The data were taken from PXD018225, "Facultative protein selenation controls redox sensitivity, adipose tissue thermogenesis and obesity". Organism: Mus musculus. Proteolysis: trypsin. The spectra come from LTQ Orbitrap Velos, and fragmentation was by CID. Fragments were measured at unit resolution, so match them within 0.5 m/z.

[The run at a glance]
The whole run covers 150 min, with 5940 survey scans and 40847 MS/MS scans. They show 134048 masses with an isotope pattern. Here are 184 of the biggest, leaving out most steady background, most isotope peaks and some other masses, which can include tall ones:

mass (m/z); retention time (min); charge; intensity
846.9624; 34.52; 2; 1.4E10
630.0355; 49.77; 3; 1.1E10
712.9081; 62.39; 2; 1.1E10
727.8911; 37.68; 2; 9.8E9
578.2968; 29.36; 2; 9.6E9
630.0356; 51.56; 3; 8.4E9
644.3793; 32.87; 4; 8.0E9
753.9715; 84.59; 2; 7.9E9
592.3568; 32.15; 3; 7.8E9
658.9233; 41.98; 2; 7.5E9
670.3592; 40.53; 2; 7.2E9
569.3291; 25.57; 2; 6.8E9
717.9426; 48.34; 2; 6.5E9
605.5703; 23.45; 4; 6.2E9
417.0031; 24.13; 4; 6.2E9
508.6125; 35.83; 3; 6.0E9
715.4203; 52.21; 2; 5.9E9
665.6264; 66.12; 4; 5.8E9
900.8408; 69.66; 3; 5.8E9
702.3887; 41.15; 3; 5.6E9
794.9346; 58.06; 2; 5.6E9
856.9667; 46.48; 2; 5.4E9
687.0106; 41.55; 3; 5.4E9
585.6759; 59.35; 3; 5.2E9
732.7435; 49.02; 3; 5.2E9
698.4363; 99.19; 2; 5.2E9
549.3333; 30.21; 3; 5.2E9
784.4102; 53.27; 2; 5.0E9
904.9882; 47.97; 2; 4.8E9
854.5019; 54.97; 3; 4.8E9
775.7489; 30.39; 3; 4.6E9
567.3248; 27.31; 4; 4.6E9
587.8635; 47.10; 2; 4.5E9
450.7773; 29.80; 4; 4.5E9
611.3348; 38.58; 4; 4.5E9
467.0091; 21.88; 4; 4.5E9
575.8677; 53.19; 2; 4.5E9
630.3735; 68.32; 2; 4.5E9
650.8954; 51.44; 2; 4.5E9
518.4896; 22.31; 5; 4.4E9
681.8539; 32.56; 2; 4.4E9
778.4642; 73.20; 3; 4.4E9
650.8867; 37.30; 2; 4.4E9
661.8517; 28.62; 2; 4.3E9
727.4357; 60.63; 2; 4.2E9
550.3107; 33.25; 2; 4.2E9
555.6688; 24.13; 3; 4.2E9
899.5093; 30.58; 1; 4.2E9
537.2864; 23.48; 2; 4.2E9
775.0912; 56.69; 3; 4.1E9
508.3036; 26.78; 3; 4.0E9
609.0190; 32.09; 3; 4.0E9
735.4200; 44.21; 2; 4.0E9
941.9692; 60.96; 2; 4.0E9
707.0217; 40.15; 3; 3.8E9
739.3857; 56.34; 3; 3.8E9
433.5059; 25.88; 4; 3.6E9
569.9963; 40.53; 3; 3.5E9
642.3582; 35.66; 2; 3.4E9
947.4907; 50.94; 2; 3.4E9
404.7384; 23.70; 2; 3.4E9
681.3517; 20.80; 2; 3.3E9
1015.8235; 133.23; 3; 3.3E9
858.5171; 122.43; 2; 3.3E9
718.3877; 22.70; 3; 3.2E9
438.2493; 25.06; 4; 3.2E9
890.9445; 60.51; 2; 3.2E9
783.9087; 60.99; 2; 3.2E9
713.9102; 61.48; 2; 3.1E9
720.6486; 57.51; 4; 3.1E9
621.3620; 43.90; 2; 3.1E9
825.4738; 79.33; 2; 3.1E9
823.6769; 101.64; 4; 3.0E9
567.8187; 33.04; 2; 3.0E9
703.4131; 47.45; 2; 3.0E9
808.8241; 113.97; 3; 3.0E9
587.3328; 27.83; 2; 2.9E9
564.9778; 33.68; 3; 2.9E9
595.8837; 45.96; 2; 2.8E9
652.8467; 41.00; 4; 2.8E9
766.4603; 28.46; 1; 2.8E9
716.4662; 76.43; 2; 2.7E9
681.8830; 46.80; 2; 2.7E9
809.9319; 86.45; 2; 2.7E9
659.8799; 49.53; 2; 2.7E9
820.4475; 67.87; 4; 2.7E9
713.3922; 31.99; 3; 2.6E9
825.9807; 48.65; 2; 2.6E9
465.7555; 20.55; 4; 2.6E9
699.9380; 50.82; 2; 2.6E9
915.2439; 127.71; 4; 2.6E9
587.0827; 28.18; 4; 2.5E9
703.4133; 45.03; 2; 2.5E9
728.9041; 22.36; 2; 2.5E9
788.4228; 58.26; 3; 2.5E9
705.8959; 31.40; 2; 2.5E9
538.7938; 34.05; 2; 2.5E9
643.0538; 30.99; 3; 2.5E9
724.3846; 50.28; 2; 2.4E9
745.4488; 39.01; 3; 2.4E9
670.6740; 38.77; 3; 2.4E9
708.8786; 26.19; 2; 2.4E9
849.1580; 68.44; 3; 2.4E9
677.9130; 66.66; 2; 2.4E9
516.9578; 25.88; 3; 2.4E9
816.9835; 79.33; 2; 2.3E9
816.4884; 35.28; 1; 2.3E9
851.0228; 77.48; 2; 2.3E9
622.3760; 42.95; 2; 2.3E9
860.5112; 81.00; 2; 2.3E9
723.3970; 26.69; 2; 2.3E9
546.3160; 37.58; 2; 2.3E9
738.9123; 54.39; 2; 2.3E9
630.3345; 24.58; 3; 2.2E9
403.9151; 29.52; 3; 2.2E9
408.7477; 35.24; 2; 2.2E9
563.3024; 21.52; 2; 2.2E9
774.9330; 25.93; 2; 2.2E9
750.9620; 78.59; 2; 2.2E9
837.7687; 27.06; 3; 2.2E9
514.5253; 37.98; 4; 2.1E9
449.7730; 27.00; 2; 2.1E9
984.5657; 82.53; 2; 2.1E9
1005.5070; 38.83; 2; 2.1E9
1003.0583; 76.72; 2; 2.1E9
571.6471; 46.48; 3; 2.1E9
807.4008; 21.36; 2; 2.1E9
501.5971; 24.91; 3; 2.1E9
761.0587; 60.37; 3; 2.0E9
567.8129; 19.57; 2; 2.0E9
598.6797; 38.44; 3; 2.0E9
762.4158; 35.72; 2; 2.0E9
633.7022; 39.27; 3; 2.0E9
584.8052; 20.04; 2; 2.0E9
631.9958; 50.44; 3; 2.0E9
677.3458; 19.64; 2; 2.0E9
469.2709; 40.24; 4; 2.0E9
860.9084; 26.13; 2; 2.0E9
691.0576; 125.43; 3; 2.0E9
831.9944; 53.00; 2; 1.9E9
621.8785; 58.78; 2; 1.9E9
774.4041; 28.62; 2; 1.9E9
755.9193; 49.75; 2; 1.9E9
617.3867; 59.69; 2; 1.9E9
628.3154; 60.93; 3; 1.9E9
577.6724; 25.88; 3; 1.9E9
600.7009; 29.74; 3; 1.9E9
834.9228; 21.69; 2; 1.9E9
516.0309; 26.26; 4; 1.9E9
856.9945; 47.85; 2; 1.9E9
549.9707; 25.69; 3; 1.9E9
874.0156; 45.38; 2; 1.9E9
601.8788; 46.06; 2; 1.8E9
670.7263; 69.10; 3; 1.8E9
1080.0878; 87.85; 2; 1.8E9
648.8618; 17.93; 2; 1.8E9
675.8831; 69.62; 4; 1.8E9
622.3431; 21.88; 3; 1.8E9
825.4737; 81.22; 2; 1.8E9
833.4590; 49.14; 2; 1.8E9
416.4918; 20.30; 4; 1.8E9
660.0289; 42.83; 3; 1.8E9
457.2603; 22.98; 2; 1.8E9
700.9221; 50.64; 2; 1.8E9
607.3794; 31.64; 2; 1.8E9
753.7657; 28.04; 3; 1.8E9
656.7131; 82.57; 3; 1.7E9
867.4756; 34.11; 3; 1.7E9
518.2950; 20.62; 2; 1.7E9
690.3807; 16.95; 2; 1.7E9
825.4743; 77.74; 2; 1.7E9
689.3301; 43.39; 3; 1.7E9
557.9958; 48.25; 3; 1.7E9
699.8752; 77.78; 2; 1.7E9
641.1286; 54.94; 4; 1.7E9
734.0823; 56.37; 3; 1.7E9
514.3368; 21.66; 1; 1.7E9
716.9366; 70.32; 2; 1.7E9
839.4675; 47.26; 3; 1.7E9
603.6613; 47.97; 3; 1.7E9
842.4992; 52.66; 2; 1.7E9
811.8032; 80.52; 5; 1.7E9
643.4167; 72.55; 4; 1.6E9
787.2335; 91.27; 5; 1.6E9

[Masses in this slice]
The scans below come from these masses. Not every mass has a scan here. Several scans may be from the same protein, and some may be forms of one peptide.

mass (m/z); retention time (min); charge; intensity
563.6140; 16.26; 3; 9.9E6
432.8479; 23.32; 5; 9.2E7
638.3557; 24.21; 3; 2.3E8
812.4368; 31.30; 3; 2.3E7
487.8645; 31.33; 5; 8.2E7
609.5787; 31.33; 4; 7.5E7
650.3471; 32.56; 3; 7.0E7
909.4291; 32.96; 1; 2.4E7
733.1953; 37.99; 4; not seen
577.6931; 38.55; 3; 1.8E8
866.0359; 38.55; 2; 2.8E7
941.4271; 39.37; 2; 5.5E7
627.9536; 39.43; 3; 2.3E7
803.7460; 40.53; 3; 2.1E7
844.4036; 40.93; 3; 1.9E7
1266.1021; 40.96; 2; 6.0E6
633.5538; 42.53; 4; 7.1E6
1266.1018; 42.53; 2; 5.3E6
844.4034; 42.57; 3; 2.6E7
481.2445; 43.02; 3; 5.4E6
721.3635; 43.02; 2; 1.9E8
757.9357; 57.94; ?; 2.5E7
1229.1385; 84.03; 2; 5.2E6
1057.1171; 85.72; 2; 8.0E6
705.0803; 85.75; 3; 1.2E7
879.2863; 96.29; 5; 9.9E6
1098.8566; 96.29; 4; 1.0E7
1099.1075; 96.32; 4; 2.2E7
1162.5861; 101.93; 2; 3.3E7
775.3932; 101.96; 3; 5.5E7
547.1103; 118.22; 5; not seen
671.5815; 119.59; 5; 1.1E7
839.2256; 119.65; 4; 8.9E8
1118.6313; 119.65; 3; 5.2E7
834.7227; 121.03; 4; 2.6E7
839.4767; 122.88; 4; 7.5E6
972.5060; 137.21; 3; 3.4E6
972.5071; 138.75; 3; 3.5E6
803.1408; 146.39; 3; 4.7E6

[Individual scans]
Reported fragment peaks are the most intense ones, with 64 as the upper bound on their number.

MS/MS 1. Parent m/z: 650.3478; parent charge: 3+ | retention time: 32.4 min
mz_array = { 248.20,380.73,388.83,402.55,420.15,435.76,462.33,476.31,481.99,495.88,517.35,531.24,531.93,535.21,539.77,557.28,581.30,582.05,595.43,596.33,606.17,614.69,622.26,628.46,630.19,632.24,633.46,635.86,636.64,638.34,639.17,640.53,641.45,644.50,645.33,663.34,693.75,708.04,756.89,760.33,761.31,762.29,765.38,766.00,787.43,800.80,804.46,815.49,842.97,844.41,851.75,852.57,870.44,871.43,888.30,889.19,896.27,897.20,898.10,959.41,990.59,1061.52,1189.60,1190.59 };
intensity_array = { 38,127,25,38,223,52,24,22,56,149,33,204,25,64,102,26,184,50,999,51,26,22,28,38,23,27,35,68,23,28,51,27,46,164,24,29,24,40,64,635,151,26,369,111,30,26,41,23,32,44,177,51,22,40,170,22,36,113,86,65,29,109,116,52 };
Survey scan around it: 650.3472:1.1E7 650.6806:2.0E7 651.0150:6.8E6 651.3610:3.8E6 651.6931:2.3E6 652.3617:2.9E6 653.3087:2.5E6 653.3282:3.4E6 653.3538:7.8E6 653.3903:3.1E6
Best match: (+229.16)-RLASFWAQPQDASSR (prob. 0.99)
Matched peaks:
380.73	y(7)²⁺
420.15	y(4)
495.88	b(6)²⁺
531.24	b(7)²⁺
535.21	y(5)
595.43	b(8)²⁺
663.34	y(6)
760.33	y(7)
761.31	y(7) M+1
765.38	b(11)²⁺
787.43	b(5)-NH3
804.46	b(5)
844.41	b(13)²⁺
888.30	y(8)
889.19	y(8) M+1
959.41	y(9)
990.59	b(6)
1061.52	b(7)
1189.60	b(8)
1190.59	b(8) M+1

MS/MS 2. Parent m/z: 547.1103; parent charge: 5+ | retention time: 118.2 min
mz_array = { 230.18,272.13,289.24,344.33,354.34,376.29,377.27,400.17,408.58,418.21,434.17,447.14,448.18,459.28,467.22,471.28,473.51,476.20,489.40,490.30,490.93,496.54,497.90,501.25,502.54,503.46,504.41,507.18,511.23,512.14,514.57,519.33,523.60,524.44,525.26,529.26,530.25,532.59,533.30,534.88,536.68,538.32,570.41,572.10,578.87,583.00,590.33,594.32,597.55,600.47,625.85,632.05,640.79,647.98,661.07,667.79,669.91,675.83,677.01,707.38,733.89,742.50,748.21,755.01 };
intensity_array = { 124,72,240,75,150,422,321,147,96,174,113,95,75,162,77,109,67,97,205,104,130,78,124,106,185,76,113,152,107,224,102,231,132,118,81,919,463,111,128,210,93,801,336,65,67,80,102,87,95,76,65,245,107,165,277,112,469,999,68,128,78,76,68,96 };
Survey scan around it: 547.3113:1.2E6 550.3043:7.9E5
Best match: no peptide assigned

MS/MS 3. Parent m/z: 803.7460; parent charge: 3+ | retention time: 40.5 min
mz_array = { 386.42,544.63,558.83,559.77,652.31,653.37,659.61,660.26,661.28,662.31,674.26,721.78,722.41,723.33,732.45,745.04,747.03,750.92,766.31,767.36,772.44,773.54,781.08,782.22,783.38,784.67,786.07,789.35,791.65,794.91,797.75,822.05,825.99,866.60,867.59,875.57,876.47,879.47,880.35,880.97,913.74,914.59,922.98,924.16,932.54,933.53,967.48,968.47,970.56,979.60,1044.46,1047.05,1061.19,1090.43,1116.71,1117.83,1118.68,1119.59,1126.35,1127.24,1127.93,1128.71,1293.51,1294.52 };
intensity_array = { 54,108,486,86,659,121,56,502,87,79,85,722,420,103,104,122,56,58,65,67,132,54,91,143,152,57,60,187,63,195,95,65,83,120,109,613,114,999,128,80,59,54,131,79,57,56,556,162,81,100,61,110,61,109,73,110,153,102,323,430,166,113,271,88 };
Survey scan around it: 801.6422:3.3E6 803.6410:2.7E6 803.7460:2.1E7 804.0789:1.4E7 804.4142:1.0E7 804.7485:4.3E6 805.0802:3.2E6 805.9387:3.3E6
Best match: (+229.16)-SC(+125.05)DVK(+229.16)PNDTVDSLYNR (prob. 0.99)
Matched peaks:
558.83	b(5)²⁺
652.31	y(5)
653.37	y(5) M+1
660.26	b(3)
661.28	b(3) M+1
721.78	b(8)²⁺
767.36	y(6)
772.44	b(9)²⁺
797.75	parent-H2O³⁺
822.05	b(10)²⁺
825.99	y(12)²⁺
866.60	y(13)-H2O²⁺ or y(7)
875.57	y(13)²⁺
879.47	b(11)²⁺
922.98	b(12)²⁺
967.48	y(8)
968.47	y(8) M+1
970.56	b(13)-H2O²⁺
979.60	b(13)²⁺
1047.05	y(15)²⁺
1061.19	b(14)²⁺
1116.71	b(5)
1293.51	y(11)
1294.52	y(11) M+1

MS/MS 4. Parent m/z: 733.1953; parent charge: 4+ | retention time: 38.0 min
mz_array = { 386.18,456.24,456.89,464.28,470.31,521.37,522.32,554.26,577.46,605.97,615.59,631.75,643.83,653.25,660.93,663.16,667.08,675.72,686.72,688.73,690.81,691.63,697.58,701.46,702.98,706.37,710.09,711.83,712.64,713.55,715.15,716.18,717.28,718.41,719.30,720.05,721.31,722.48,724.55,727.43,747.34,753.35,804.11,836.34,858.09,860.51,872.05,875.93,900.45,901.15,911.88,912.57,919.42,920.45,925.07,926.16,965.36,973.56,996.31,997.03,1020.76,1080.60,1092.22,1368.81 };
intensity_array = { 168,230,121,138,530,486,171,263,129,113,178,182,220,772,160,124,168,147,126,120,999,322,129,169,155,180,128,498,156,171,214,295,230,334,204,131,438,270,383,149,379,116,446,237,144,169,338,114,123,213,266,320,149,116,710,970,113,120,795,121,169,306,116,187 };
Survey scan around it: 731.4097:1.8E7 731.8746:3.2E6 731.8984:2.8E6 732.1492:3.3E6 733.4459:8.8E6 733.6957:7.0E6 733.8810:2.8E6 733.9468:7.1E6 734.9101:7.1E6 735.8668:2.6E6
Best match: (+229.16)-SPK(+229.16)PAPAPK(+229.16)PQGLILPESGTTR (prob. 0.99)
Matched peaks:
386.18	a(2) or b(3)²⁺
470.31	b(5)²⁺
521.37	y(5)
522.32	y(5) M+1
554.26	b(7)²⁺
615.59	b(12)³⁺
653.25	b(13)³⁺
690.81	b(14)³⁺
747.34	y(7)
804.11	b(17)³⁺
860.51	y(8)
872.05	y(21)³⁺
911.88	y(15)²⁺
919.42	b(21)³⁺
973.56	y(9)
996.31	y(17)²⁺
1080.60	y(19)²⁺
1092.22	b(15)²⁺
1368.81	y(13)

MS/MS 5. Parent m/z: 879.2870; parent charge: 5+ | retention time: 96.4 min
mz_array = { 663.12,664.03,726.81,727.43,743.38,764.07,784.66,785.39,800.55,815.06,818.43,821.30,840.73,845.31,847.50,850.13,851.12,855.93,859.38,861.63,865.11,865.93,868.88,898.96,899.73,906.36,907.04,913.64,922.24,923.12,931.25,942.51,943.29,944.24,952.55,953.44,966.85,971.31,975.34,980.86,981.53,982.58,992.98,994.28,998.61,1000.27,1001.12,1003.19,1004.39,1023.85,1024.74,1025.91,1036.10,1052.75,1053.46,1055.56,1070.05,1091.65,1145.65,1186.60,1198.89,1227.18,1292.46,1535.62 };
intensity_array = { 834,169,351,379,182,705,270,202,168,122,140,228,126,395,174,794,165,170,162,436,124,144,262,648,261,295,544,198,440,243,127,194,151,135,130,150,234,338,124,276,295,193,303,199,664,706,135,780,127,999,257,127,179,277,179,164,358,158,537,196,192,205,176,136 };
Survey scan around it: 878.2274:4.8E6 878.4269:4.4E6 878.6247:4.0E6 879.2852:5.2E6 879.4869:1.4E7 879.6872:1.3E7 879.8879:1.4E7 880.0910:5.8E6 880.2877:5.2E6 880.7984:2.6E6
Best match: (+229.16)-EITGIGPSTTTETETIAK(+229.16)YEIMDGAPVK(+229.16)GESIPIR (prob. 0.90)
Matched peaks:
663.12	y(10)²⁺
743.38	b(5)
784.66	y(13)²⁺
800.55	b(6)
821.30	y(18)³⁺
850.13	y(14)²⁺
966.85	b(17)²⁺
971.31	y(16)²⁺
992.98	y(23)³⁺
1036.10	y(24)³⁺
1052.75	y(17)²⁺
1186.60	b(10)

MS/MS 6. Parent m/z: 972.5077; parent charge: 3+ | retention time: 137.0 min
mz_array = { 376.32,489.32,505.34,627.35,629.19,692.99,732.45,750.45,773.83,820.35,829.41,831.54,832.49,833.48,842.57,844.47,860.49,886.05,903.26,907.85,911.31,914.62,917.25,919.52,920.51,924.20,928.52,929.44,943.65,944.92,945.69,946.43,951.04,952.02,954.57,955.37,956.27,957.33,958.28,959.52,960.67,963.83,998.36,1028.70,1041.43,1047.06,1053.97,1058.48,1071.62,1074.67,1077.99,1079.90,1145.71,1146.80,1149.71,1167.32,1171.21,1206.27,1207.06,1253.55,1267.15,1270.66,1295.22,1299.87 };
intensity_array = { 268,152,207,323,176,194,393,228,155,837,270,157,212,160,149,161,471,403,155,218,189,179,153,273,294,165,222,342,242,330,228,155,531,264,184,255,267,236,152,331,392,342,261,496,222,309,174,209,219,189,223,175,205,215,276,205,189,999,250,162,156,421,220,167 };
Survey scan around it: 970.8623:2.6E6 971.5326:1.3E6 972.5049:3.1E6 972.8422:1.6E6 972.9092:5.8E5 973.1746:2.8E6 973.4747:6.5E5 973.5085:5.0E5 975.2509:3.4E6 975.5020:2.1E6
Best match: (+229.16)-AQEAC(+125.05)GPLEMDSALSVVQNLEK(+229.16) (prob. 0.90)
Matched peaks:
376.32	y(1)
505.34	y(2)
629.19	b(4)
732.45	y(4)
750.45	b(11)²⁺
820.35	b(13)-H2O²⁺
829.41	b(13)²⁺ or a(5)
842.57	y(5)-H2O
860.49	y(5)
886.05	b(14)²⁺
920.51	b(15)-H2O²⁺
929.44	b(15)²⁺
959.52	y(6)
1028.70	b(17)²⁺
1058.48	y(7)
1145.71	y(8)
1149.71	b(19)²⁺
1206.27	b(20)²⁺
1253.55	b(9)
1270.66	b(21)²⁺

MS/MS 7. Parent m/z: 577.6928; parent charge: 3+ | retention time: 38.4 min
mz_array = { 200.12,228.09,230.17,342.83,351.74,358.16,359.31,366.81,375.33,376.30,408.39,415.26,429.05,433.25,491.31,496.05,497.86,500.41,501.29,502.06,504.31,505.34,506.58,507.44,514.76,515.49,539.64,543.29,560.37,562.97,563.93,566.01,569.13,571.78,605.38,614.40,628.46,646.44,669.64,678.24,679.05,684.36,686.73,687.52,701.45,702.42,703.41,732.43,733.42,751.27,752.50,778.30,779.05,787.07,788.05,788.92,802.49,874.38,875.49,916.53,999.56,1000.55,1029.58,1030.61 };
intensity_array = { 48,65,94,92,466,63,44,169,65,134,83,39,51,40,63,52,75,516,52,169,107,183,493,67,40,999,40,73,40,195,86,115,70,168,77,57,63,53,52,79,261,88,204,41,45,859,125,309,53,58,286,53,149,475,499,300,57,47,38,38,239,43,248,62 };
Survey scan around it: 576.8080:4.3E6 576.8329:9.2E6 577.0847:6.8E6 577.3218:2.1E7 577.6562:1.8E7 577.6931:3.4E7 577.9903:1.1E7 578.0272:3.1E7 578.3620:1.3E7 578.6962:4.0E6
Best match: NLFK(+229.16)PSLPTQK(+229.16) (prob. 0.99)
Matched peaks:
200.12	a(2)
228.09	b(2)
351.74	y(4)²⁺
366.81	b(4)²⁺
375.33	b(3)
376.30	y(1)
408.39	y(5)²⁺
415.26	b(5)²⁺
500.41	y(7)²⁺
502.06	y(9)³⁺
504.31	y(2)
506.58	b(7)-H2O²⁺
515.49	b(7)²⁺
571.78	parent-H2O³⁺
605.38	y(3)
614.40	b(9)²⁺
679.05	y(8)²⁺
684.36	y(4)-H2O
702.42	y(4)
703.41	y(4) M+1
732.43	b(4)
733.42	b(4) M+1
752.50	y(9)²⁺
916.53	b(6)
999.56	y(7)
1000.55	y(7) M+1
1029.58	b(7)
1030.61	b(7) M+1

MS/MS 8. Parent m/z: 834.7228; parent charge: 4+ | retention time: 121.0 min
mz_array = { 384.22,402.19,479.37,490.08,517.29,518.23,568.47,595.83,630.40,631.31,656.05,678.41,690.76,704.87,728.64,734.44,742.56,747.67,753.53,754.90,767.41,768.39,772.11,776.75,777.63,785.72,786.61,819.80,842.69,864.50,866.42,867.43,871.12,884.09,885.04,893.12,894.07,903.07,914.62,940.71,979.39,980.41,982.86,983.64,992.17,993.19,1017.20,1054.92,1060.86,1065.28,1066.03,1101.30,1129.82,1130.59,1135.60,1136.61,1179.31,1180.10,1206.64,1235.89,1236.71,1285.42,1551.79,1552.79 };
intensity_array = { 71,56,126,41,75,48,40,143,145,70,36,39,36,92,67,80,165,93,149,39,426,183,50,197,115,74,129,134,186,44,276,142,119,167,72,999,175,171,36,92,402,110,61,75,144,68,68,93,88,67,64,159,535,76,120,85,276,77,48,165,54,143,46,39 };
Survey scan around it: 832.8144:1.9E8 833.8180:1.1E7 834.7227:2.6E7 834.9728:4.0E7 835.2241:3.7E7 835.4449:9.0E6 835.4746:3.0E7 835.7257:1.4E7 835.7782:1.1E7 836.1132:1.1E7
Best match: (+229.16)-ELQK(+229.16)PD(-18.01)GFQSLTPTFAGVLVHIDNLR (prob. 0.80); (+229.16)-E(-18.01)LQK(+229.16)PDGFQSLTPTFAGVLVHIDNLR (prob. 0.05)
These differ only in where the modification sits.
Matched peaks, assuming the first:
402.19	y(3)
479.37	b(4)²⁺
517.29	y(4)
568.47	y(10)²⁺
630.40	y(5)
631.31	y(5) M+1
678.41	b(8)²⁺
742.56	b(9)²⁺
767.41	y(6)
768.39	y(6) M+1
842.69	b(11)²⁺
866.42	y(7)
867.43	y(7) M+1
893.12	b(12)²⁺
903.07	b(21)³⁺
979.39	y(8)
980.41	y(8) M+1
992.17	b(14)²⁺
1054.92	b(25)³⁺
1066.03	b(15)²⁺
1101.30	b(16)²⁺
1129.82	b(17)²⁺
1135.60	y(10)
1136.61	y(10) M+1
1179.31	b(18)²⁺
1206.64	y(11)
1235.89	b(19)²⁺
1285.42	b(20)²⁺
1551.79	y(14)

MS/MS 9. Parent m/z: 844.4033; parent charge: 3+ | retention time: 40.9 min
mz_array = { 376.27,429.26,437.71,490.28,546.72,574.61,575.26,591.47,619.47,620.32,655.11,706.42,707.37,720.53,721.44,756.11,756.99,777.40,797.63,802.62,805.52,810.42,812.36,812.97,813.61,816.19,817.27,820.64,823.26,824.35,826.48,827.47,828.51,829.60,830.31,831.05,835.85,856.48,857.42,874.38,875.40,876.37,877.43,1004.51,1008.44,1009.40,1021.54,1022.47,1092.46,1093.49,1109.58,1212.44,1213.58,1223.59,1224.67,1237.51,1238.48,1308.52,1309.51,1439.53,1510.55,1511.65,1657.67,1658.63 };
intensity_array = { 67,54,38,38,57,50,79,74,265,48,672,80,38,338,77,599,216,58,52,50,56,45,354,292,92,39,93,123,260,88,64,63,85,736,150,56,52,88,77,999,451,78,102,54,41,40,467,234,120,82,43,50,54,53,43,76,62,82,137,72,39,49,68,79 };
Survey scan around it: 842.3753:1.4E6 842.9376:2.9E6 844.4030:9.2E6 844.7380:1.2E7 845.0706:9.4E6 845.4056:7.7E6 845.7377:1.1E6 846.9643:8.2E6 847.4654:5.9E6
Best match: (+229.16)-MMQEQMTGAAMAM(+15.99)PADTNK(+229.16) (prob. 0.99)
Matched peaks:
376.27	y(1)
437.71	y(6)²⁺
490.28	y(2)
546.72	y(8)²⁺
619.47	b(9)²⁺
655.11	b(10)²⁺
706.42	y(4)
707.37	y(4) M+1
720.53	b(11)²⁺
756.11	b(12)²⁺
777.40	y(5)
829.60	b(13)²⁺
856.48	y(6)-H2O
874.38	y(6)
875.40	y(6) M+1
877.43	b(5)
1004.51	y(7)-NH3
1008.44	b(6)
1021.54	y(7) or b(17)²⁺
1092.46	y(8)
1093.49	y(8) M+1
1109.58	b(7)
1223.59	y(9)
1224.67	y(9) M+1
1237.51	b(9)
1238.48	b(9) M+1
1308.52	b(10)
1439.53	b(11)
1510.55	b(12)
1657.67	b(13)
1658.63	b(13) M+1

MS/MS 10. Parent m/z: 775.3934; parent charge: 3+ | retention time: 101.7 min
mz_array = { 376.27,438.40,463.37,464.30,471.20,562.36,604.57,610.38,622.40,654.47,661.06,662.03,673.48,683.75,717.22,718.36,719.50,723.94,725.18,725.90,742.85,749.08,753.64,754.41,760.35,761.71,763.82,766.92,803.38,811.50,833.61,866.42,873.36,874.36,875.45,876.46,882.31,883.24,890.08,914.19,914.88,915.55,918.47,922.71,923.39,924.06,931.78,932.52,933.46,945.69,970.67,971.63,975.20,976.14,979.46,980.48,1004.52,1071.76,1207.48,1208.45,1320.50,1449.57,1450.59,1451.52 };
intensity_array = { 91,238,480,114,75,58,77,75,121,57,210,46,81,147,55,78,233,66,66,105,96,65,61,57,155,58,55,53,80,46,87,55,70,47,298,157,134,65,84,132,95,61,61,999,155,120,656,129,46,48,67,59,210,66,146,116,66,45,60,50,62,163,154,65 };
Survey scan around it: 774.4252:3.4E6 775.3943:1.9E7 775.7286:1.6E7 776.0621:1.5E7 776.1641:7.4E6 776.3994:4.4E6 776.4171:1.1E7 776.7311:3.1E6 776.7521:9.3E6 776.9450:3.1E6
Best match: (+229.16)-EDFMNIC(+125.05)IEPDTVSK(+229.16) (prob. 0.99)
Matched peaks:
376.27	y(1)
438.40	y(6)²⁺
463.37	y(2)
464.30	y(2) M+1
562.36	y(3)
661.06	b(8)²⁺
673.48	y(9)²⁺
760.35	y(5)-H2O
866.42	b(5)
875.45	y(6)
876.46	y(6) M+1
882.31	b(12)²⁺
922.71	b(13)-H2O²⁺
931.78	b(13)²⁺
975.20	b(14)²⁺
979.46	b(6)
980.48	b(6) M+1
1004.52	y(7)
1207.48	b(7)
1208.45	b(7) M+1
1320.50	b(8)
1449.57	b(9)
1450.59	b(9) M+1

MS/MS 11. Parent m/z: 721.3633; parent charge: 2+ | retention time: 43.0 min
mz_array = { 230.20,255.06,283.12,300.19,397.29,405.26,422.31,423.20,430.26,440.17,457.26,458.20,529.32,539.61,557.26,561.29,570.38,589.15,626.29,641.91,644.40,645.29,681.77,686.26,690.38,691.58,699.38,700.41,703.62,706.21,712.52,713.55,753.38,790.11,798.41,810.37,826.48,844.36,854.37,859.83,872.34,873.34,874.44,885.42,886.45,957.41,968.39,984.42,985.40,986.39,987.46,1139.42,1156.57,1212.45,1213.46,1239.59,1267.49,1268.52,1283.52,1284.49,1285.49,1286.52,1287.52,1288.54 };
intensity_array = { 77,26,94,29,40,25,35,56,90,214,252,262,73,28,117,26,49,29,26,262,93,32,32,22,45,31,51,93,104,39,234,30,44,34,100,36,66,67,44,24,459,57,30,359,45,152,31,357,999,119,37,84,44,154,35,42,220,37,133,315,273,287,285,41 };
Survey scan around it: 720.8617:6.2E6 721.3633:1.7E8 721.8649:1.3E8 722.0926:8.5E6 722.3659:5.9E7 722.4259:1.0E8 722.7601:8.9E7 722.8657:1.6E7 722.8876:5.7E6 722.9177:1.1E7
Best match: (+229.16)-C(+125.05)VSC(+125.05)LPGQR (prob. 0.99)
Matched peaks:
430.26	a(1)
440.17	y(4)-NH3
457.26	y(4)
458.20	b(1)
529.32	a(2)
557.26	b(2)
570.38	y(5)
626.29	b(3)-H2O
644.40	b(3)
645.29	b(3) M+1
712.52	parent-H2O²⁺
798.41	y(6)
844.36	a(4)
854.37	b(4)-H2O
872.34	b(4)
873.34	b(4) M+1
885.42	y(7)
886.45	y(7) M+1
957.41	a(5)
984.42	y(8)
985.40	b(5)
986.39	b(5) M+1
1139.42	b(7)
1239.59	a(8)
1267.49	b(8)
1268.52	b(8) M+1

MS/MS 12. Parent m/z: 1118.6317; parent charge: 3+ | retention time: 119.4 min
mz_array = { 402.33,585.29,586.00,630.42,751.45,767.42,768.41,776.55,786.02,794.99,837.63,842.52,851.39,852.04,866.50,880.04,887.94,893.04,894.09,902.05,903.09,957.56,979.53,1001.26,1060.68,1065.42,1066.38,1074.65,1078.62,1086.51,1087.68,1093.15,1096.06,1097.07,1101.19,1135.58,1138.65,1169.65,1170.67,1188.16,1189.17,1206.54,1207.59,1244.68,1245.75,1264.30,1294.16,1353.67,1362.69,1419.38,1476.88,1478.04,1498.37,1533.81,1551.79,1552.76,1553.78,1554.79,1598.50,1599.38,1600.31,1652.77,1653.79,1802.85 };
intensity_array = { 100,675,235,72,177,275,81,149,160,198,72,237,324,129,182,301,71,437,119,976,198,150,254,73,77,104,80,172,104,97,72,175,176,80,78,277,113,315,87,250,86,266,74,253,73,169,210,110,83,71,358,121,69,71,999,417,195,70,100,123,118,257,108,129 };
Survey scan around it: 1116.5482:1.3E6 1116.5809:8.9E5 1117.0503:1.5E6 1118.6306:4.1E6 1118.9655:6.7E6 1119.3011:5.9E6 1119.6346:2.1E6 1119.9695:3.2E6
Best match: (+229.16)-ELQK(+229.16)PDGFQSLTPTFAGVLVHIDNLR (prob. 0.99)
Matched peaks:
402.33	y(3)
585.29	b(6)²⁺
630.42	y(5)
751.45	b(9)²⁺
776.55	y(14)²⁺
794.99	b(10)²⁺
851.39	b(11)²⁺
866.50	y(7)
902.05	b(12)²⁺
957.56	b(4)
979.53	y(8)
1001.26	b(14)²⁺
1074.65	b(15)²⁺
1078.62	y(9)
1093.15	y(20)²⁺
1101.19	b(16)-H2O²⁺
1135.58	y(10)
1138.65	b(17)²⁺
1169.65	b(6)
1170.67	b(6) M+1
1188.16	b(18)²⁺
1206.54	y(11)
1207.59	y(11) M+1
1244.68	b(19)²⁺
1294.16	b(20)²⁺
1353.67	y(12)
1362.69	b(21)²⁺
1419.38	b(22)²⁺
1476.88	b(23)²⁺
1498.37	y(25)²⁺
1551.79	y(14)
1552.76	y(14) M+1
1652.77	y(15)
1653.79	y(15) M+1
1802.85	b(12)

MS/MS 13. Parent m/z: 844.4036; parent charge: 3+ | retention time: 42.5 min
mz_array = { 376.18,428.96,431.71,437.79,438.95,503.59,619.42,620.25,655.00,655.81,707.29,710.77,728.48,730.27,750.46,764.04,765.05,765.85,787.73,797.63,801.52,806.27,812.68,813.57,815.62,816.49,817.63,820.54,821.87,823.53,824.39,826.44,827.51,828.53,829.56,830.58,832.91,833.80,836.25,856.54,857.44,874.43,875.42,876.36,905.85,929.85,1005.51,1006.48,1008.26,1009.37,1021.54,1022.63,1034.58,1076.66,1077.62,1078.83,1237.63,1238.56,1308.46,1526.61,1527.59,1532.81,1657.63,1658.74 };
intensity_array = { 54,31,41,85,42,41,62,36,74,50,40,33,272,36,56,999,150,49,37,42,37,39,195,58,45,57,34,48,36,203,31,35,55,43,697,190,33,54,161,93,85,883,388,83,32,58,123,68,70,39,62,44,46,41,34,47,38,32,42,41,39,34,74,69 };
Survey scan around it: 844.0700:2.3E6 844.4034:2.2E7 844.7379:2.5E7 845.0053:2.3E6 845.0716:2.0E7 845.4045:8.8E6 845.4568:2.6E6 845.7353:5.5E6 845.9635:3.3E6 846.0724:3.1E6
Same precursor as scan 9, but 2 min later. A modification may sit on another residue here, which would move the fragments between the two sites. The peaks in common include scan 9's b(9)²⁺, b(10), b(10)²⁺, b(13), b(13)²⁺, y(1), y(6) and y(6)²⁺.
Best match: (+229.16)-MMQEQMTGAAM(+15.99)AMPADTNK(+229.16) (prob. 0.98)
Matched peaks:
376.18	y(1)
437.79	y(6)²⁺
619.42	b(9)²⁺
655.00	b(10)²⁺
728.48	b(11)²⁺
764.04	b(12)²⁺
829.56	b(13)²⁺
856.54	y(6)-H2O
874.43	y(6)
875.42	y(6) M+1
1005.51	y(7)
1006.48	y(7) M+1
1008.26	b(6)
1009.37	b(6) M+1
1021.54	b(17)²⁺
1076.66	y(8)
1077.62	y(8) M+1
1237.63	b(9)
1238.56	b(9) M+1
1308.46	b(10)
1526.61	b(12)
1527.59	b(12) M+1
1657.63	b(13)
1658.74	b(13) M+1

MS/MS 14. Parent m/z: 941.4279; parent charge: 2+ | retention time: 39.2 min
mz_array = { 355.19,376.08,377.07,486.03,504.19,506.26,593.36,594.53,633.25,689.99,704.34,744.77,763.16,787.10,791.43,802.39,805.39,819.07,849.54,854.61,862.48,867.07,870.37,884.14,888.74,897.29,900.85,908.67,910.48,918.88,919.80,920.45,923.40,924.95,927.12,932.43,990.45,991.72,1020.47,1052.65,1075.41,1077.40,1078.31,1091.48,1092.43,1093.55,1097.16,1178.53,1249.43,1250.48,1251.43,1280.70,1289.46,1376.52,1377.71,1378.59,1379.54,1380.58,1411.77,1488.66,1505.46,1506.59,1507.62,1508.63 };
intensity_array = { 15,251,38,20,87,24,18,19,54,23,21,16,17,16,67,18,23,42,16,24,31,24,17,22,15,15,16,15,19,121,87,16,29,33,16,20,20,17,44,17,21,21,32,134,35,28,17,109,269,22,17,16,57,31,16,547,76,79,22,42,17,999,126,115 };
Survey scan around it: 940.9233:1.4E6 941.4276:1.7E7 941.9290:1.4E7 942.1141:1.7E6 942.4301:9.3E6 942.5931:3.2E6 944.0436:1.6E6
Best match: (+229.16)-FESPDSQASAEQPEM (prob. 0.99)
Matched peaks:
376.08	y(3)
504.19	y(4)
506.26	b(2)
633.25	y(5)
704.34	y(6)
791.43	y(7)
805.39	b(5)
932.43	parent-H2O²⁺
1020.47	b(7)
1077.40	y(10)
1091.48	b(8)
1092.43	b(8) M+1
1178.53	b(9)
1249.43	b(10)
1250.48	b(10) M+1
1289.46	y(12)
1376.52	y(13)
1377.71	y(13) M+1
1378.59	b(11)
1379.54	b(11) M+1
1488.66	b(12)-H2O
1506.59	b(12)
1507.62	b(12) M+1

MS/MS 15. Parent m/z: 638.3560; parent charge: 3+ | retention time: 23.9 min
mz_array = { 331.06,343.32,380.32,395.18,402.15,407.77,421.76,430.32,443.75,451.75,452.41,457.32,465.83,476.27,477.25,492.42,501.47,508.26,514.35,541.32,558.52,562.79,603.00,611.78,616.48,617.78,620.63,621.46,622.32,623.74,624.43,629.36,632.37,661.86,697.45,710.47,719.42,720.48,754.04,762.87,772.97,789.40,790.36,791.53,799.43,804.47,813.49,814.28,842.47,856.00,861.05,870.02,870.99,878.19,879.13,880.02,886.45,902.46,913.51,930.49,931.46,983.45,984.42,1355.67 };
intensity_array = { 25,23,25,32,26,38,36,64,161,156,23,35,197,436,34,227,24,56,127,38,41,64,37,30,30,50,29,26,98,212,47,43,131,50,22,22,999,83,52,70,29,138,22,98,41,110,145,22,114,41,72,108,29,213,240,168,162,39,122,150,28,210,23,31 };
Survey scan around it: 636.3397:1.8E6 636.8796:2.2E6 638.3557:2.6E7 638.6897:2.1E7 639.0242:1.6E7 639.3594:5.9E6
Best match: (+229.16)-TARPFGAPPPTDSTLR (prob. 0.99)
Matched peaks:
331.06	b(1)
395.18	y(7)²⁺
402.15	b(2)
430.32	b(6)²⁺
443.75	y(8)²⁺
465.83	b(7)²⁺
476.27	y(4)
477.25	y(4) M+1
492.42	y(9)²⁺
514.35	b(8)²⁺
541.32	b(3)-NH3
562.79	b(9)²⁺
632.37	parent-H2O³⁺
661.86	b(11)²⁺
719.42	b(12)²⁺
762.87	b(13)²⁺
789.40	y(7)
790.36	y(7) M+1
804.47	b(14)-H2O²⁺
813.49	b(14)²⁺
842.47	b(6)-NH3
870.02	b(15)²⁺
886.45	y(8)
913.51	b(7)-NH3
930.49	b(7)
931.46	b(7) M+1
983.45	y(9)
984.42	y(9) M+1
1355.67	y(13)

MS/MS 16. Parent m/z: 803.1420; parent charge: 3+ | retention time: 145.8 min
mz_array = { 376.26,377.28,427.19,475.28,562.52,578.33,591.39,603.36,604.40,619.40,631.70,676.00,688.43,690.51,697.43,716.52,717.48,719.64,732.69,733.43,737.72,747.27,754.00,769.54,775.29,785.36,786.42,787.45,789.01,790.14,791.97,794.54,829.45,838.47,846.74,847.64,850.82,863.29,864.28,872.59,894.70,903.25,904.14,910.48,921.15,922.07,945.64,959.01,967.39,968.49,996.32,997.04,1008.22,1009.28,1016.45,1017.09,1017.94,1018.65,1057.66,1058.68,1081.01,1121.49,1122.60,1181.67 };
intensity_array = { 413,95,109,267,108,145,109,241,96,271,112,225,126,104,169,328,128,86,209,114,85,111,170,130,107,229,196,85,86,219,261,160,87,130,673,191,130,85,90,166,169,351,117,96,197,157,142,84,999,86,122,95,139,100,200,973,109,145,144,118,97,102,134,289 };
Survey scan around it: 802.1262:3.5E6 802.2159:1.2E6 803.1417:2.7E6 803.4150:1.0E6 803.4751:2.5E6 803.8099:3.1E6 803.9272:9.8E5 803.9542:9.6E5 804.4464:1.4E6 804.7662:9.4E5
Best match: (+229.16)-EISHEAIDLINNLLQVK(+229.16) (prob. 0.99)
Matched peaks:
376.26	y(1)
377.28	y(1) M+1
475.28	y(2)
603.36	y(3)
604.40	y(3) M+1
619.40	b(9)²⁺
676.00	b(10)²⁺
716.52	y(4)
717.48	y(4) M+1
790.14	b(12)²⁺
791.97	y(12)²⁺
829.45	y(5)
846.74	b(13)²⁺
903.25	b(14)²⁺
967.39	b(15)²⁺
1057.66	y(7)
1058.68	y(7) M+1

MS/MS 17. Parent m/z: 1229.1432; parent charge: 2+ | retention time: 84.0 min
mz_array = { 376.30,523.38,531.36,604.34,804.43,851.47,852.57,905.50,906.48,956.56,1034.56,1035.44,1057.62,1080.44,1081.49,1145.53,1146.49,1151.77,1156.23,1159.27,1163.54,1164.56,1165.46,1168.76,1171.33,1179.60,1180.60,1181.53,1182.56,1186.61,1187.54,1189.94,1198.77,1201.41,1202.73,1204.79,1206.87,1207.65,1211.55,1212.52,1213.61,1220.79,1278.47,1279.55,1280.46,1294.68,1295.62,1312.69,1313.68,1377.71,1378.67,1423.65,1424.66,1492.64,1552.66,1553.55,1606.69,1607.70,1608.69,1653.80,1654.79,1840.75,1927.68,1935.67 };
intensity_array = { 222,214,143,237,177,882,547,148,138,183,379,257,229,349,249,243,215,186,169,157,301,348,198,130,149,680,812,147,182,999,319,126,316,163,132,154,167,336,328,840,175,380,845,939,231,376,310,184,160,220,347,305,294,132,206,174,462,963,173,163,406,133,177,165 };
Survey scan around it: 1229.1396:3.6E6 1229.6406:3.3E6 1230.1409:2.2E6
Best match: (+229.16)-LSTSWTEEDVNDNTLFK(+229.16) (prob. 0.90)
Matched peaks:
376.30	y(1)
523.38	y(2)
531.36	b(3)
804.43	b(5)
851.47	y(5)
852.57	y(5) M+1
905.50	b(6)
1034.56	b(7)
1035.44	b(7) M+1
1080.44	y(7)
1081.49	y(7) M+1
1145.53	b(8)-H2O
1146.49	b(8)-H2O M+1
1163.54	b(8)
1179.60	y(8)
1278.47	b(9)
1294.68	y(9)
1295.62	y(9) M+1
1377.71	b(10)
1423.65	y(10)
1424.66	y(10) M+1
1552.66	y(11)
1553.55	y(11) M+1
1606.69	b(12)
1653.80	y(12)

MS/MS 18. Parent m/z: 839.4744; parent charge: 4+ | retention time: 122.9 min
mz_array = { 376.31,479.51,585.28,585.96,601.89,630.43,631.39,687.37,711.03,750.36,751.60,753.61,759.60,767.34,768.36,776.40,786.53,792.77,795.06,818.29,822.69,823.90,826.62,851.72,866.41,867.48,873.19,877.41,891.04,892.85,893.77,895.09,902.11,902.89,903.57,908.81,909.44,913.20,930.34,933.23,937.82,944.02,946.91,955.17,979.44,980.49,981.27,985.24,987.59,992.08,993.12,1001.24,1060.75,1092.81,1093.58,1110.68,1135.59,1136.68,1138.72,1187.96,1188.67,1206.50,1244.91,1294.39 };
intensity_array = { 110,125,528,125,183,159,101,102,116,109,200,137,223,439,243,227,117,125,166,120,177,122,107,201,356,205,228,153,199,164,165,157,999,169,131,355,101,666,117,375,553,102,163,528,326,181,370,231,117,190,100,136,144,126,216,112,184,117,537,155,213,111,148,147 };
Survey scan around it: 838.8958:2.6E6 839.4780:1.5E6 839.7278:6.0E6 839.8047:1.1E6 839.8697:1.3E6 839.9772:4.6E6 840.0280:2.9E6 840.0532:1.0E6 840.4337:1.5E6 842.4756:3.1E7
Best match: (+229.16)-ELQK(+229.16)PDGFQSLTPTFAGVLVHIDNLR via the M+1 peak (prob. 0.90)
Matched peaks:
585.28	b(6)²⁺
630.43	y(5)
687.37	b(8)²⁺
750.36	y(6)-NH3
751.60	b(9)²⁺
767.34	y(6)
768.36	y(6) M+1
776.40	y(14)²⁺
795.06	b(10)²⁺
851.72	b(11)²⁺
866.41	y(7)
867.48	y(7) M+1
902.11	b(12)²⁺
908.81	b(21)³⁺
979.44	y(8)
980.49	y(8) M+1
1001.24	b(14)²⁺
1135.59	y(10)
1136.68	y(10) M+1
1138.72	b(17)²⁺
1187.96	b(18)²⁺
1206.50	y(11)
1244.91	b(19)²⁺
1294.39	b(20)²⁺

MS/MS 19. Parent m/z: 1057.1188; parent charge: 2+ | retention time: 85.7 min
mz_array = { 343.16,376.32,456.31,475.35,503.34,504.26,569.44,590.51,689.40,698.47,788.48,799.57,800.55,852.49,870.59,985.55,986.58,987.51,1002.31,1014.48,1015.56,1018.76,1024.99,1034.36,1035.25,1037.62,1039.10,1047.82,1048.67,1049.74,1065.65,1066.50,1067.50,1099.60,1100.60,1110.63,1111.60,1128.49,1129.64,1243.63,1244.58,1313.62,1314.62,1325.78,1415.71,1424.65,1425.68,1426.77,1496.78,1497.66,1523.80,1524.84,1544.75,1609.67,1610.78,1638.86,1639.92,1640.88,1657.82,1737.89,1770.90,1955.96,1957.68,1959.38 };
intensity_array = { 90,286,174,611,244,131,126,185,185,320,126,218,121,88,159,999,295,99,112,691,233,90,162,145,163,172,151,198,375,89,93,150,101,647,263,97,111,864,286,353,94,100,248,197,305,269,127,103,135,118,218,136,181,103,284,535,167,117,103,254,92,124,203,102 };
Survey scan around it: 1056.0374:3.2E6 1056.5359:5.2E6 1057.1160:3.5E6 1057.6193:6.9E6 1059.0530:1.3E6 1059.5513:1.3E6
Best match: (+229.16)-LLLETADNPEVVDVK(+229.16) (prob. 0.99)
Matched peaks:
343.16	b(1)
376.32	y(1)
456.31	b(2)
475.35	y(2)
569.44	b(3)
689.40	y(4)
698.47	b(4)
788.48	y(5)
799.57	b(5)
800.55	b(5) M+1
852.49	b(6)-H2O
870.59	b(6)
985.55	b(7)
986.58	b(7) M+1
1014.48	y(7)
1015.56	y(7) M+1
1099.60	b(8)
1100.60	b(8) M+1
1110.63	y(8)-H2O
1111.60	y(8)-NH3
1128.49	y(8)
1129.64	y(8) M+1
1243.63	y(9)
1244.58	y(9) M+1
1314.62	y(10)
1325.78	b(10)
1415.71	y(11)
1424.65	b(11)
1425.68	b(11) M+1
1523.80	b(12)
1524.84	b(12) M+1
1544.75	y(12)
1638.86	b(13)
1639.92	b(13) M+1
1657.82	y(13)
1737.89	b(14)
1770.90	y(14)

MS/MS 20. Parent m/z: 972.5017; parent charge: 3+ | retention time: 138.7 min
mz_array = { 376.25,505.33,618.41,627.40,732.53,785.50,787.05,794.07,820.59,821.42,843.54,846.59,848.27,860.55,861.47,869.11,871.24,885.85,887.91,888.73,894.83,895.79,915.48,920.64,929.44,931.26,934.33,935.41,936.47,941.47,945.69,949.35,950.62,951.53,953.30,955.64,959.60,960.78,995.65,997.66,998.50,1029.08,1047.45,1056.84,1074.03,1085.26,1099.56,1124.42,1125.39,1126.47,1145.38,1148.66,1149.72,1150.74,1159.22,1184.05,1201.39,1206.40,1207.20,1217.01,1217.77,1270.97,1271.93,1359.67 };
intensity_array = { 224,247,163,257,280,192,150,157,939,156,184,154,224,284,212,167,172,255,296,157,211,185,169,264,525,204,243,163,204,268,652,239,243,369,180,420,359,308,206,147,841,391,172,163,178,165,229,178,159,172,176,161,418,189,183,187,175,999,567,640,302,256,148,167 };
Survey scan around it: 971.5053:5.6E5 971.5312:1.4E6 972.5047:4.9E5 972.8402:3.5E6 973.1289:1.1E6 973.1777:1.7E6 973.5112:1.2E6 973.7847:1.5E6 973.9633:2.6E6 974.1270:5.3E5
The same precursor as scan 6, but 2 min later. Recurring here: scan 6's b(19)²⁺, b(20)²⁺, b(21)²⁺, y(1), y(2), y(4), y(5) and y(6).
Best match: (+229.16)-AQEAC(+125.05)GPLEMDSALSVVQNLEK(+229.16) (prob. 0.90)
Matched peaks:
376.25	y(1)
505.33	y(2)
618.41	y(3)
732.53	y(4)
794.07	b(12)²⁺
820.59	b(13)-H2O²⁺
843.54	y(5)-NH3
860.55	y(5)
885.85	b(14)²⁺
920.64	b(15)-H2O²⁺
929.44	b(15)²⁺
953.30	y(15)²⁺
959.60	y(6)
1124.42	b(8)
1125.39	b(8) M+1
1149.72	b(19)²⁺
1206.40	b(20)²⁺
1270.97	b(21)²⁺

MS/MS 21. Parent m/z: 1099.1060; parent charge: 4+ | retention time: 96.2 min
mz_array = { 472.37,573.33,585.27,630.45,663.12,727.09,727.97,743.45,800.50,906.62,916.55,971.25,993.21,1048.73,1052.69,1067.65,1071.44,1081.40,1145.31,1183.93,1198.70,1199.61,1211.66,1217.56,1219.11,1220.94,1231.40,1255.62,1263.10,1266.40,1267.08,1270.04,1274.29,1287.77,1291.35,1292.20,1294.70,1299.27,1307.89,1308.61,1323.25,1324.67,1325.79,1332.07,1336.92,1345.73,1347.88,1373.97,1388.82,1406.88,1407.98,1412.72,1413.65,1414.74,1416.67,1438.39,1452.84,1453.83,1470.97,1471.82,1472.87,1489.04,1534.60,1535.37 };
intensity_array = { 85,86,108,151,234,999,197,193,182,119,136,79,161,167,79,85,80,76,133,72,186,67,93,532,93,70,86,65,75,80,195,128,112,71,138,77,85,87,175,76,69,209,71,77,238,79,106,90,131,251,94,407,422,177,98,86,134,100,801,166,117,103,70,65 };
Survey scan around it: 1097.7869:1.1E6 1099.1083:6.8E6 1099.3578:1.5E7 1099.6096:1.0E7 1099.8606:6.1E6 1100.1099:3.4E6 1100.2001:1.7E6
Best match: (+229.16)-EITGIGPSTTTETETIAK(+229.16)YEIMDGAPVK(+229.16)GESIPIR via the M+1 peak (prob. 0.99)
Matched peaks:
472.37	b(2)
573.33	b(3)
585.27	y(5)
630.45	b(4)
663.12	y(10)²⁺
727.09	y(12)²⁺
743.45	b(5)
800.50	b(6)
906.62	y(15)²⁺
971.25	y(16)²⁺
993.21	y(23)³⁺
1052.69	y(17)²⁺
1067.65	b(9)-H2O
1145.31	b(18)²⁺
1217.56	y(30)³⁺ or b(19)-H2O²⁺
1231.40	y(18)²⁺
1267.08	y(19)²⁺
1270.04	b(30)³⁺
1274.29	y(32)³⁺
1287.77	b(11)
1291.35	b(20)²⁺
1299.27	b(31)³⁺
1307.89	y(33)³⁺ or y(10)-NH3
1323.25	y(20)²⁺
1336.92	b(32)³⁺
1345.73	y(34)³⁺
1347.88	b(21)²⁺
1373.97	y(21)²⁺
1406.88	b(34)³⁺
1413.65	b(22)²⁺
1416.67	b(12)
1438.39	y(22)²⁺
1452.84	y(12)
1453.83	y(12) M+1
1470.97	b(23)²⁺
1489.04	y(23)²⁺

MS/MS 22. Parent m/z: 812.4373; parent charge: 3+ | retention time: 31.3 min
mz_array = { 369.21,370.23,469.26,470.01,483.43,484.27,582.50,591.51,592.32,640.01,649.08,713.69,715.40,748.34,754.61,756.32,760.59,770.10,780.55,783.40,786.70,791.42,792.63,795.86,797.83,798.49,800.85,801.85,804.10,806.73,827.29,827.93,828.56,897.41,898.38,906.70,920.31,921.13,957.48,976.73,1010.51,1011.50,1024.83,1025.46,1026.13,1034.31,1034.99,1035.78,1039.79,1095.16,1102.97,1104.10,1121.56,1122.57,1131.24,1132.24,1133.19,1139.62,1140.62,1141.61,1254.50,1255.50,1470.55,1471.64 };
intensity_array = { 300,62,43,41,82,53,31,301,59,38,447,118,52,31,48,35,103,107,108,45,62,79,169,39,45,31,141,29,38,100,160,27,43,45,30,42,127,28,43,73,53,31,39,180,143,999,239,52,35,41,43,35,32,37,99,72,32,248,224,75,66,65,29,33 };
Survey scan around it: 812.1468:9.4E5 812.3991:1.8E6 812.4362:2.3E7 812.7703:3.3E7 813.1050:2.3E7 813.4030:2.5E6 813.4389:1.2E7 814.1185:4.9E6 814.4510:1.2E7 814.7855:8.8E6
Best match: (+229.16)-QK(+229.16)LHTDDELNWLDHGR (prob. 0.99)
Matched peaks:
369.21	y(3)
370.23	y(3) M+1
483.43	b(4)²⁺
591.51	b(6)²⁺
649.08	b(7)²⁺
713.69	b(8)²⁺
715.40	b(2)
770.10	b(9)²⁺
783.40	y(6)
806.73	parent-H2O³⁺
827.29	b(10)²⁺
828.56	b(3)
897.41	y(7)
898.38	y(7) M+1
920.31	b(11)²⁺
976.73	b(12)²⁺
1010.51	y(8)
1011.50	y(8) M+1
1025.46	b(13)-H2O²⁺ or b(13)-NH3²⁺
1034.31	b(13)²⁺
1039.79	y(15)²⁺
1131.24	b(15)²⁺
1139.62	y(9)
1140.62	y(9) M+1
1254.50	y(10)
1255.50	y(10) M+1
1470.55	y(12)
1471.64	y(12) M+1

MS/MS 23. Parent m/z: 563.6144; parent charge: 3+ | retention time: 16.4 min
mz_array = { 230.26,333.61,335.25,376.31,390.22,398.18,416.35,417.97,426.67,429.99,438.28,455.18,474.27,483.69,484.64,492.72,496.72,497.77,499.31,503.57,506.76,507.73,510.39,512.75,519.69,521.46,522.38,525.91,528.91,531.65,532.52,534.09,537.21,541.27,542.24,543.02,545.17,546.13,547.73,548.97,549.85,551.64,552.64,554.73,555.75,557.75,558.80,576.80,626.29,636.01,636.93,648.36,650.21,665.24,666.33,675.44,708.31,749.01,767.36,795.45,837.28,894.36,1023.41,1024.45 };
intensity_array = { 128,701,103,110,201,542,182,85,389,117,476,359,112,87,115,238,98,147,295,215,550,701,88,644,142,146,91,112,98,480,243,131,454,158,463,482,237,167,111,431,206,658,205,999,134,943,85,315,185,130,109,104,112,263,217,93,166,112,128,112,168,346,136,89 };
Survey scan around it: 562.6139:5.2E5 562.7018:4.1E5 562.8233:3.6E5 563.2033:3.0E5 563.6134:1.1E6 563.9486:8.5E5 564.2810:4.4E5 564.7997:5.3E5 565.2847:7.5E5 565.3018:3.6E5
Best match: (+229.16)-AHLDEGGDQFTNR (prob. 0.99)
Matched peaks:
333.61	b(4)²⁺ or y(5)²⁺
390.22	y(3)
398.18	b(5)²⁺
426.67	b(6)²⁺
438.28	b(2)
455.18	b(7)²⁺
537.21	y(4)
557.75	parent-H2O³⁺
576.80	b(9)²⁺
626.29	y(11)²⁺
648.36	b(4)-H2O or y(5)-NH3
650.21	b(10)²⁺
665.24	y(5)
749.01	b(12)-H2O²⁺
767.36	a(5)
795.45	b(5)
837.28	y(7)
894.36	y(8)
1023.41	y(9)

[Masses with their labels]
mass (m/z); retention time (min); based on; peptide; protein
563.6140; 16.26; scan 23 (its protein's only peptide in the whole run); (+229.16)-AHLDEGGDQFTNR; Itga11 (rests on one peptide)
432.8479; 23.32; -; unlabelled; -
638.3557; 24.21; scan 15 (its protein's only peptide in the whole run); (+229.16)-TARPFGAPPPTDSTLR; Pdlim7 (rests on one peptide)
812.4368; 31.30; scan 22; (+229.16)-QK(+229.16)LHTDDELNWLDHGR; Tln1
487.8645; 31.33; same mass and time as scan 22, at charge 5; (+229.16)-QK(+229.16)LHTDDELNWLDHGR; Tln1
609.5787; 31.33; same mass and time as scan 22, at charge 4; (+229.16)-QK(+229.16)LHTDDELNWLDHGR; Tln1
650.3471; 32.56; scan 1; (+229.16)-RLASFWAQPQDASSR; Agk
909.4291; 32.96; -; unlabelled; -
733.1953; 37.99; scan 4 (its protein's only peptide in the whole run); (+229.16)-SPK(+229.16)PAPAPK(+229.16)PQGLILPESGTTR; Dok1 (rests on one peptide)
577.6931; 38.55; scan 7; NLFK(+229.16)PSLPTQK(+229.16); H6pd
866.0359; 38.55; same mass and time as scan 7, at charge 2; NLFK(+229.16)PSLPTQK(+229.16); H6pd
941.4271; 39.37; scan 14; (+229.16)-FESPDSQASAEQPEM; Vps26a
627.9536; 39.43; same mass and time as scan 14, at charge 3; (+229.16)-FESPDSQASAEQPEM; Vps26a
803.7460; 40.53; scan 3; (+229.16)-SC(+125.05)DVK(+229.16)PNDTVDSLYNR; Aldh1l2
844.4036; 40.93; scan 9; (+229.16)-MMQEQMTGAAMAM(+15.99)PADTNK(+229.16); Emc3
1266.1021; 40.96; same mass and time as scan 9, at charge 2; (+229.16)-MMQEQMTGAAMAM(+15.99)PADTNK(+229.16); Emc3
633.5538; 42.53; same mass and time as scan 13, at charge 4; (+229.16)-MMQEQMTGAAM(+15.99)AMPADTNK(+229.16); Emc3
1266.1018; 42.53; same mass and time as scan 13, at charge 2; (+229.16)-MMQEQMTGAAM(+15.99)AMPADTNK(+229.16); Emc3
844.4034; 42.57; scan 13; (+229.16)-MMQEQMTGAAM(+15.99)AMPADTNK(+229.16); Emc3
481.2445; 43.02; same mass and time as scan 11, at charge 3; (+229.16)-C(+125.05)VSC(+125.05)LPGQR; Tln1
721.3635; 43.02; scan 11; (+229.16)-C(+125.05)VSC(+125.05)LPGQR; Tln1
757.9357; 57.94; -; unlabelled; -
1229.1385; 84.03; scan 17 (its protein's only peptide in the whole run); (+229.16)-LSTSWTEEDVNDNTLFK(+229.16); Fst (rests on one peptide)
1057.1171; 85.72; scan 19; (+229.16)-LLLETADNPEVVDVK(+229.16); Ankrd44
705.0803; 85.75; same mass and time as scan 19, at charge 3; (+229.16)-LLLETADNPEVVDVK(+229.16); Ankrd44
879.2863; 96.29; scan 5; (+229.16)-EITGIGPSTTTETETIAK(+229.16)YEIMDGAPVK(+229.16)GESIPIR; Vps26a
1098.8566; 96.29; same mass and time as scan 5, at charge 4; (+229.16)-EITGIGPSTTTETETIAK(+229.16)YEIMDGAPVK(+229.16)GESIPIR; Vps26a
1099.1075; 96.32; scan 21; (+229.16)-EITGIGPSTTTETETIAK(+229.16)YEIMDGAPVK(+229.16)GESIPIR via the M+1 peak; Vps26a
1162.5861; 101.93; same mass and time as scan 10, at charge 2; (+229.16)-EDFMNIC(+125.05)IEPDTVSK(+229.16); Agk
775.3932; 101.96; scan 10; (+229.16)-EDFMNIC(+125.05)IEPDTVSK(+229.16); Agk
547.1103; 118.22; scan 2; unlabelled; -
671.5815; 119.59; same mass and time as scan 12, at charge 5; (+229.16)-ELQK(+229.16)PDGFQSLTPTFAGVLVHIDNLR; H6pd
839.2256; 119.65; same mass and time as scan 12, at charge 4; (+229.16)-ELQK(+229.16)PDGFQSLTPTFAGVLVHIDNLR; H6pd
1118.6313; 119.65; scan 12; (+229.16)-ELQK(+229.16)PDGFQSLTPTFAGVLVHIDNLR; H6pd
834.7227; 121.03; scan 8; (+229.16)-ELQK(+229.16)PD(-18.01)GFQSLTPTFAGVLVHIDNLR (site uncertain); H6pd
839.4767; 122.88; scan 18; (+229.16)-ELQK(+229.16)PDGFQSLTPTFAGVLVHIDNLR via the M+1 peak; H6pd
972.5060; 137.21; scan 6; (+229.16)-AQEAC(+125.05)GPLEMDSALSVVQNLEK(+229.16); Tln1
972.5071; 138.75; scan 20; (+229.16)-AQEAC(+125.05)GPLEMDSALSVVQNLEK(+229.16); Tln1
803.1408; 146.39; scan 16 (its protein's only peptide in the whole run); (+229.16)-EISHEAIDLINNLLQVK(+229.16); Prkd1 (rests on one peptide)

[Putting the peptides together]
- Scans 1 and 10: 2 peptides of Acylglycerol kinase, mitochondrial (Agk, Q9ESW4). These scans cover residues 281-295 and 327-341 of its 421 residues.
- Scans 5, 14 and 21: 2 peptides of Vacuolar protein sorting-associated protein 26A (Vps26a, P40336). These scans cover residues 215-249 and 313-327 of its 327 residues.
- Scans 6, 11, 20 and 22: 3 peptides of Talin-1 (Tln1, P26039). These scans cover residues 163-178, 1041-1062 and 1199-1207 of its 2541 residues.
- Scans 7, 8, 12 and 18: 2 peptides of GDH/6PGL endoplasmic bifunctional protein (H6pd, Q8CFX1). These scans cover residues 320-345 and 414-424 of its 789 residues.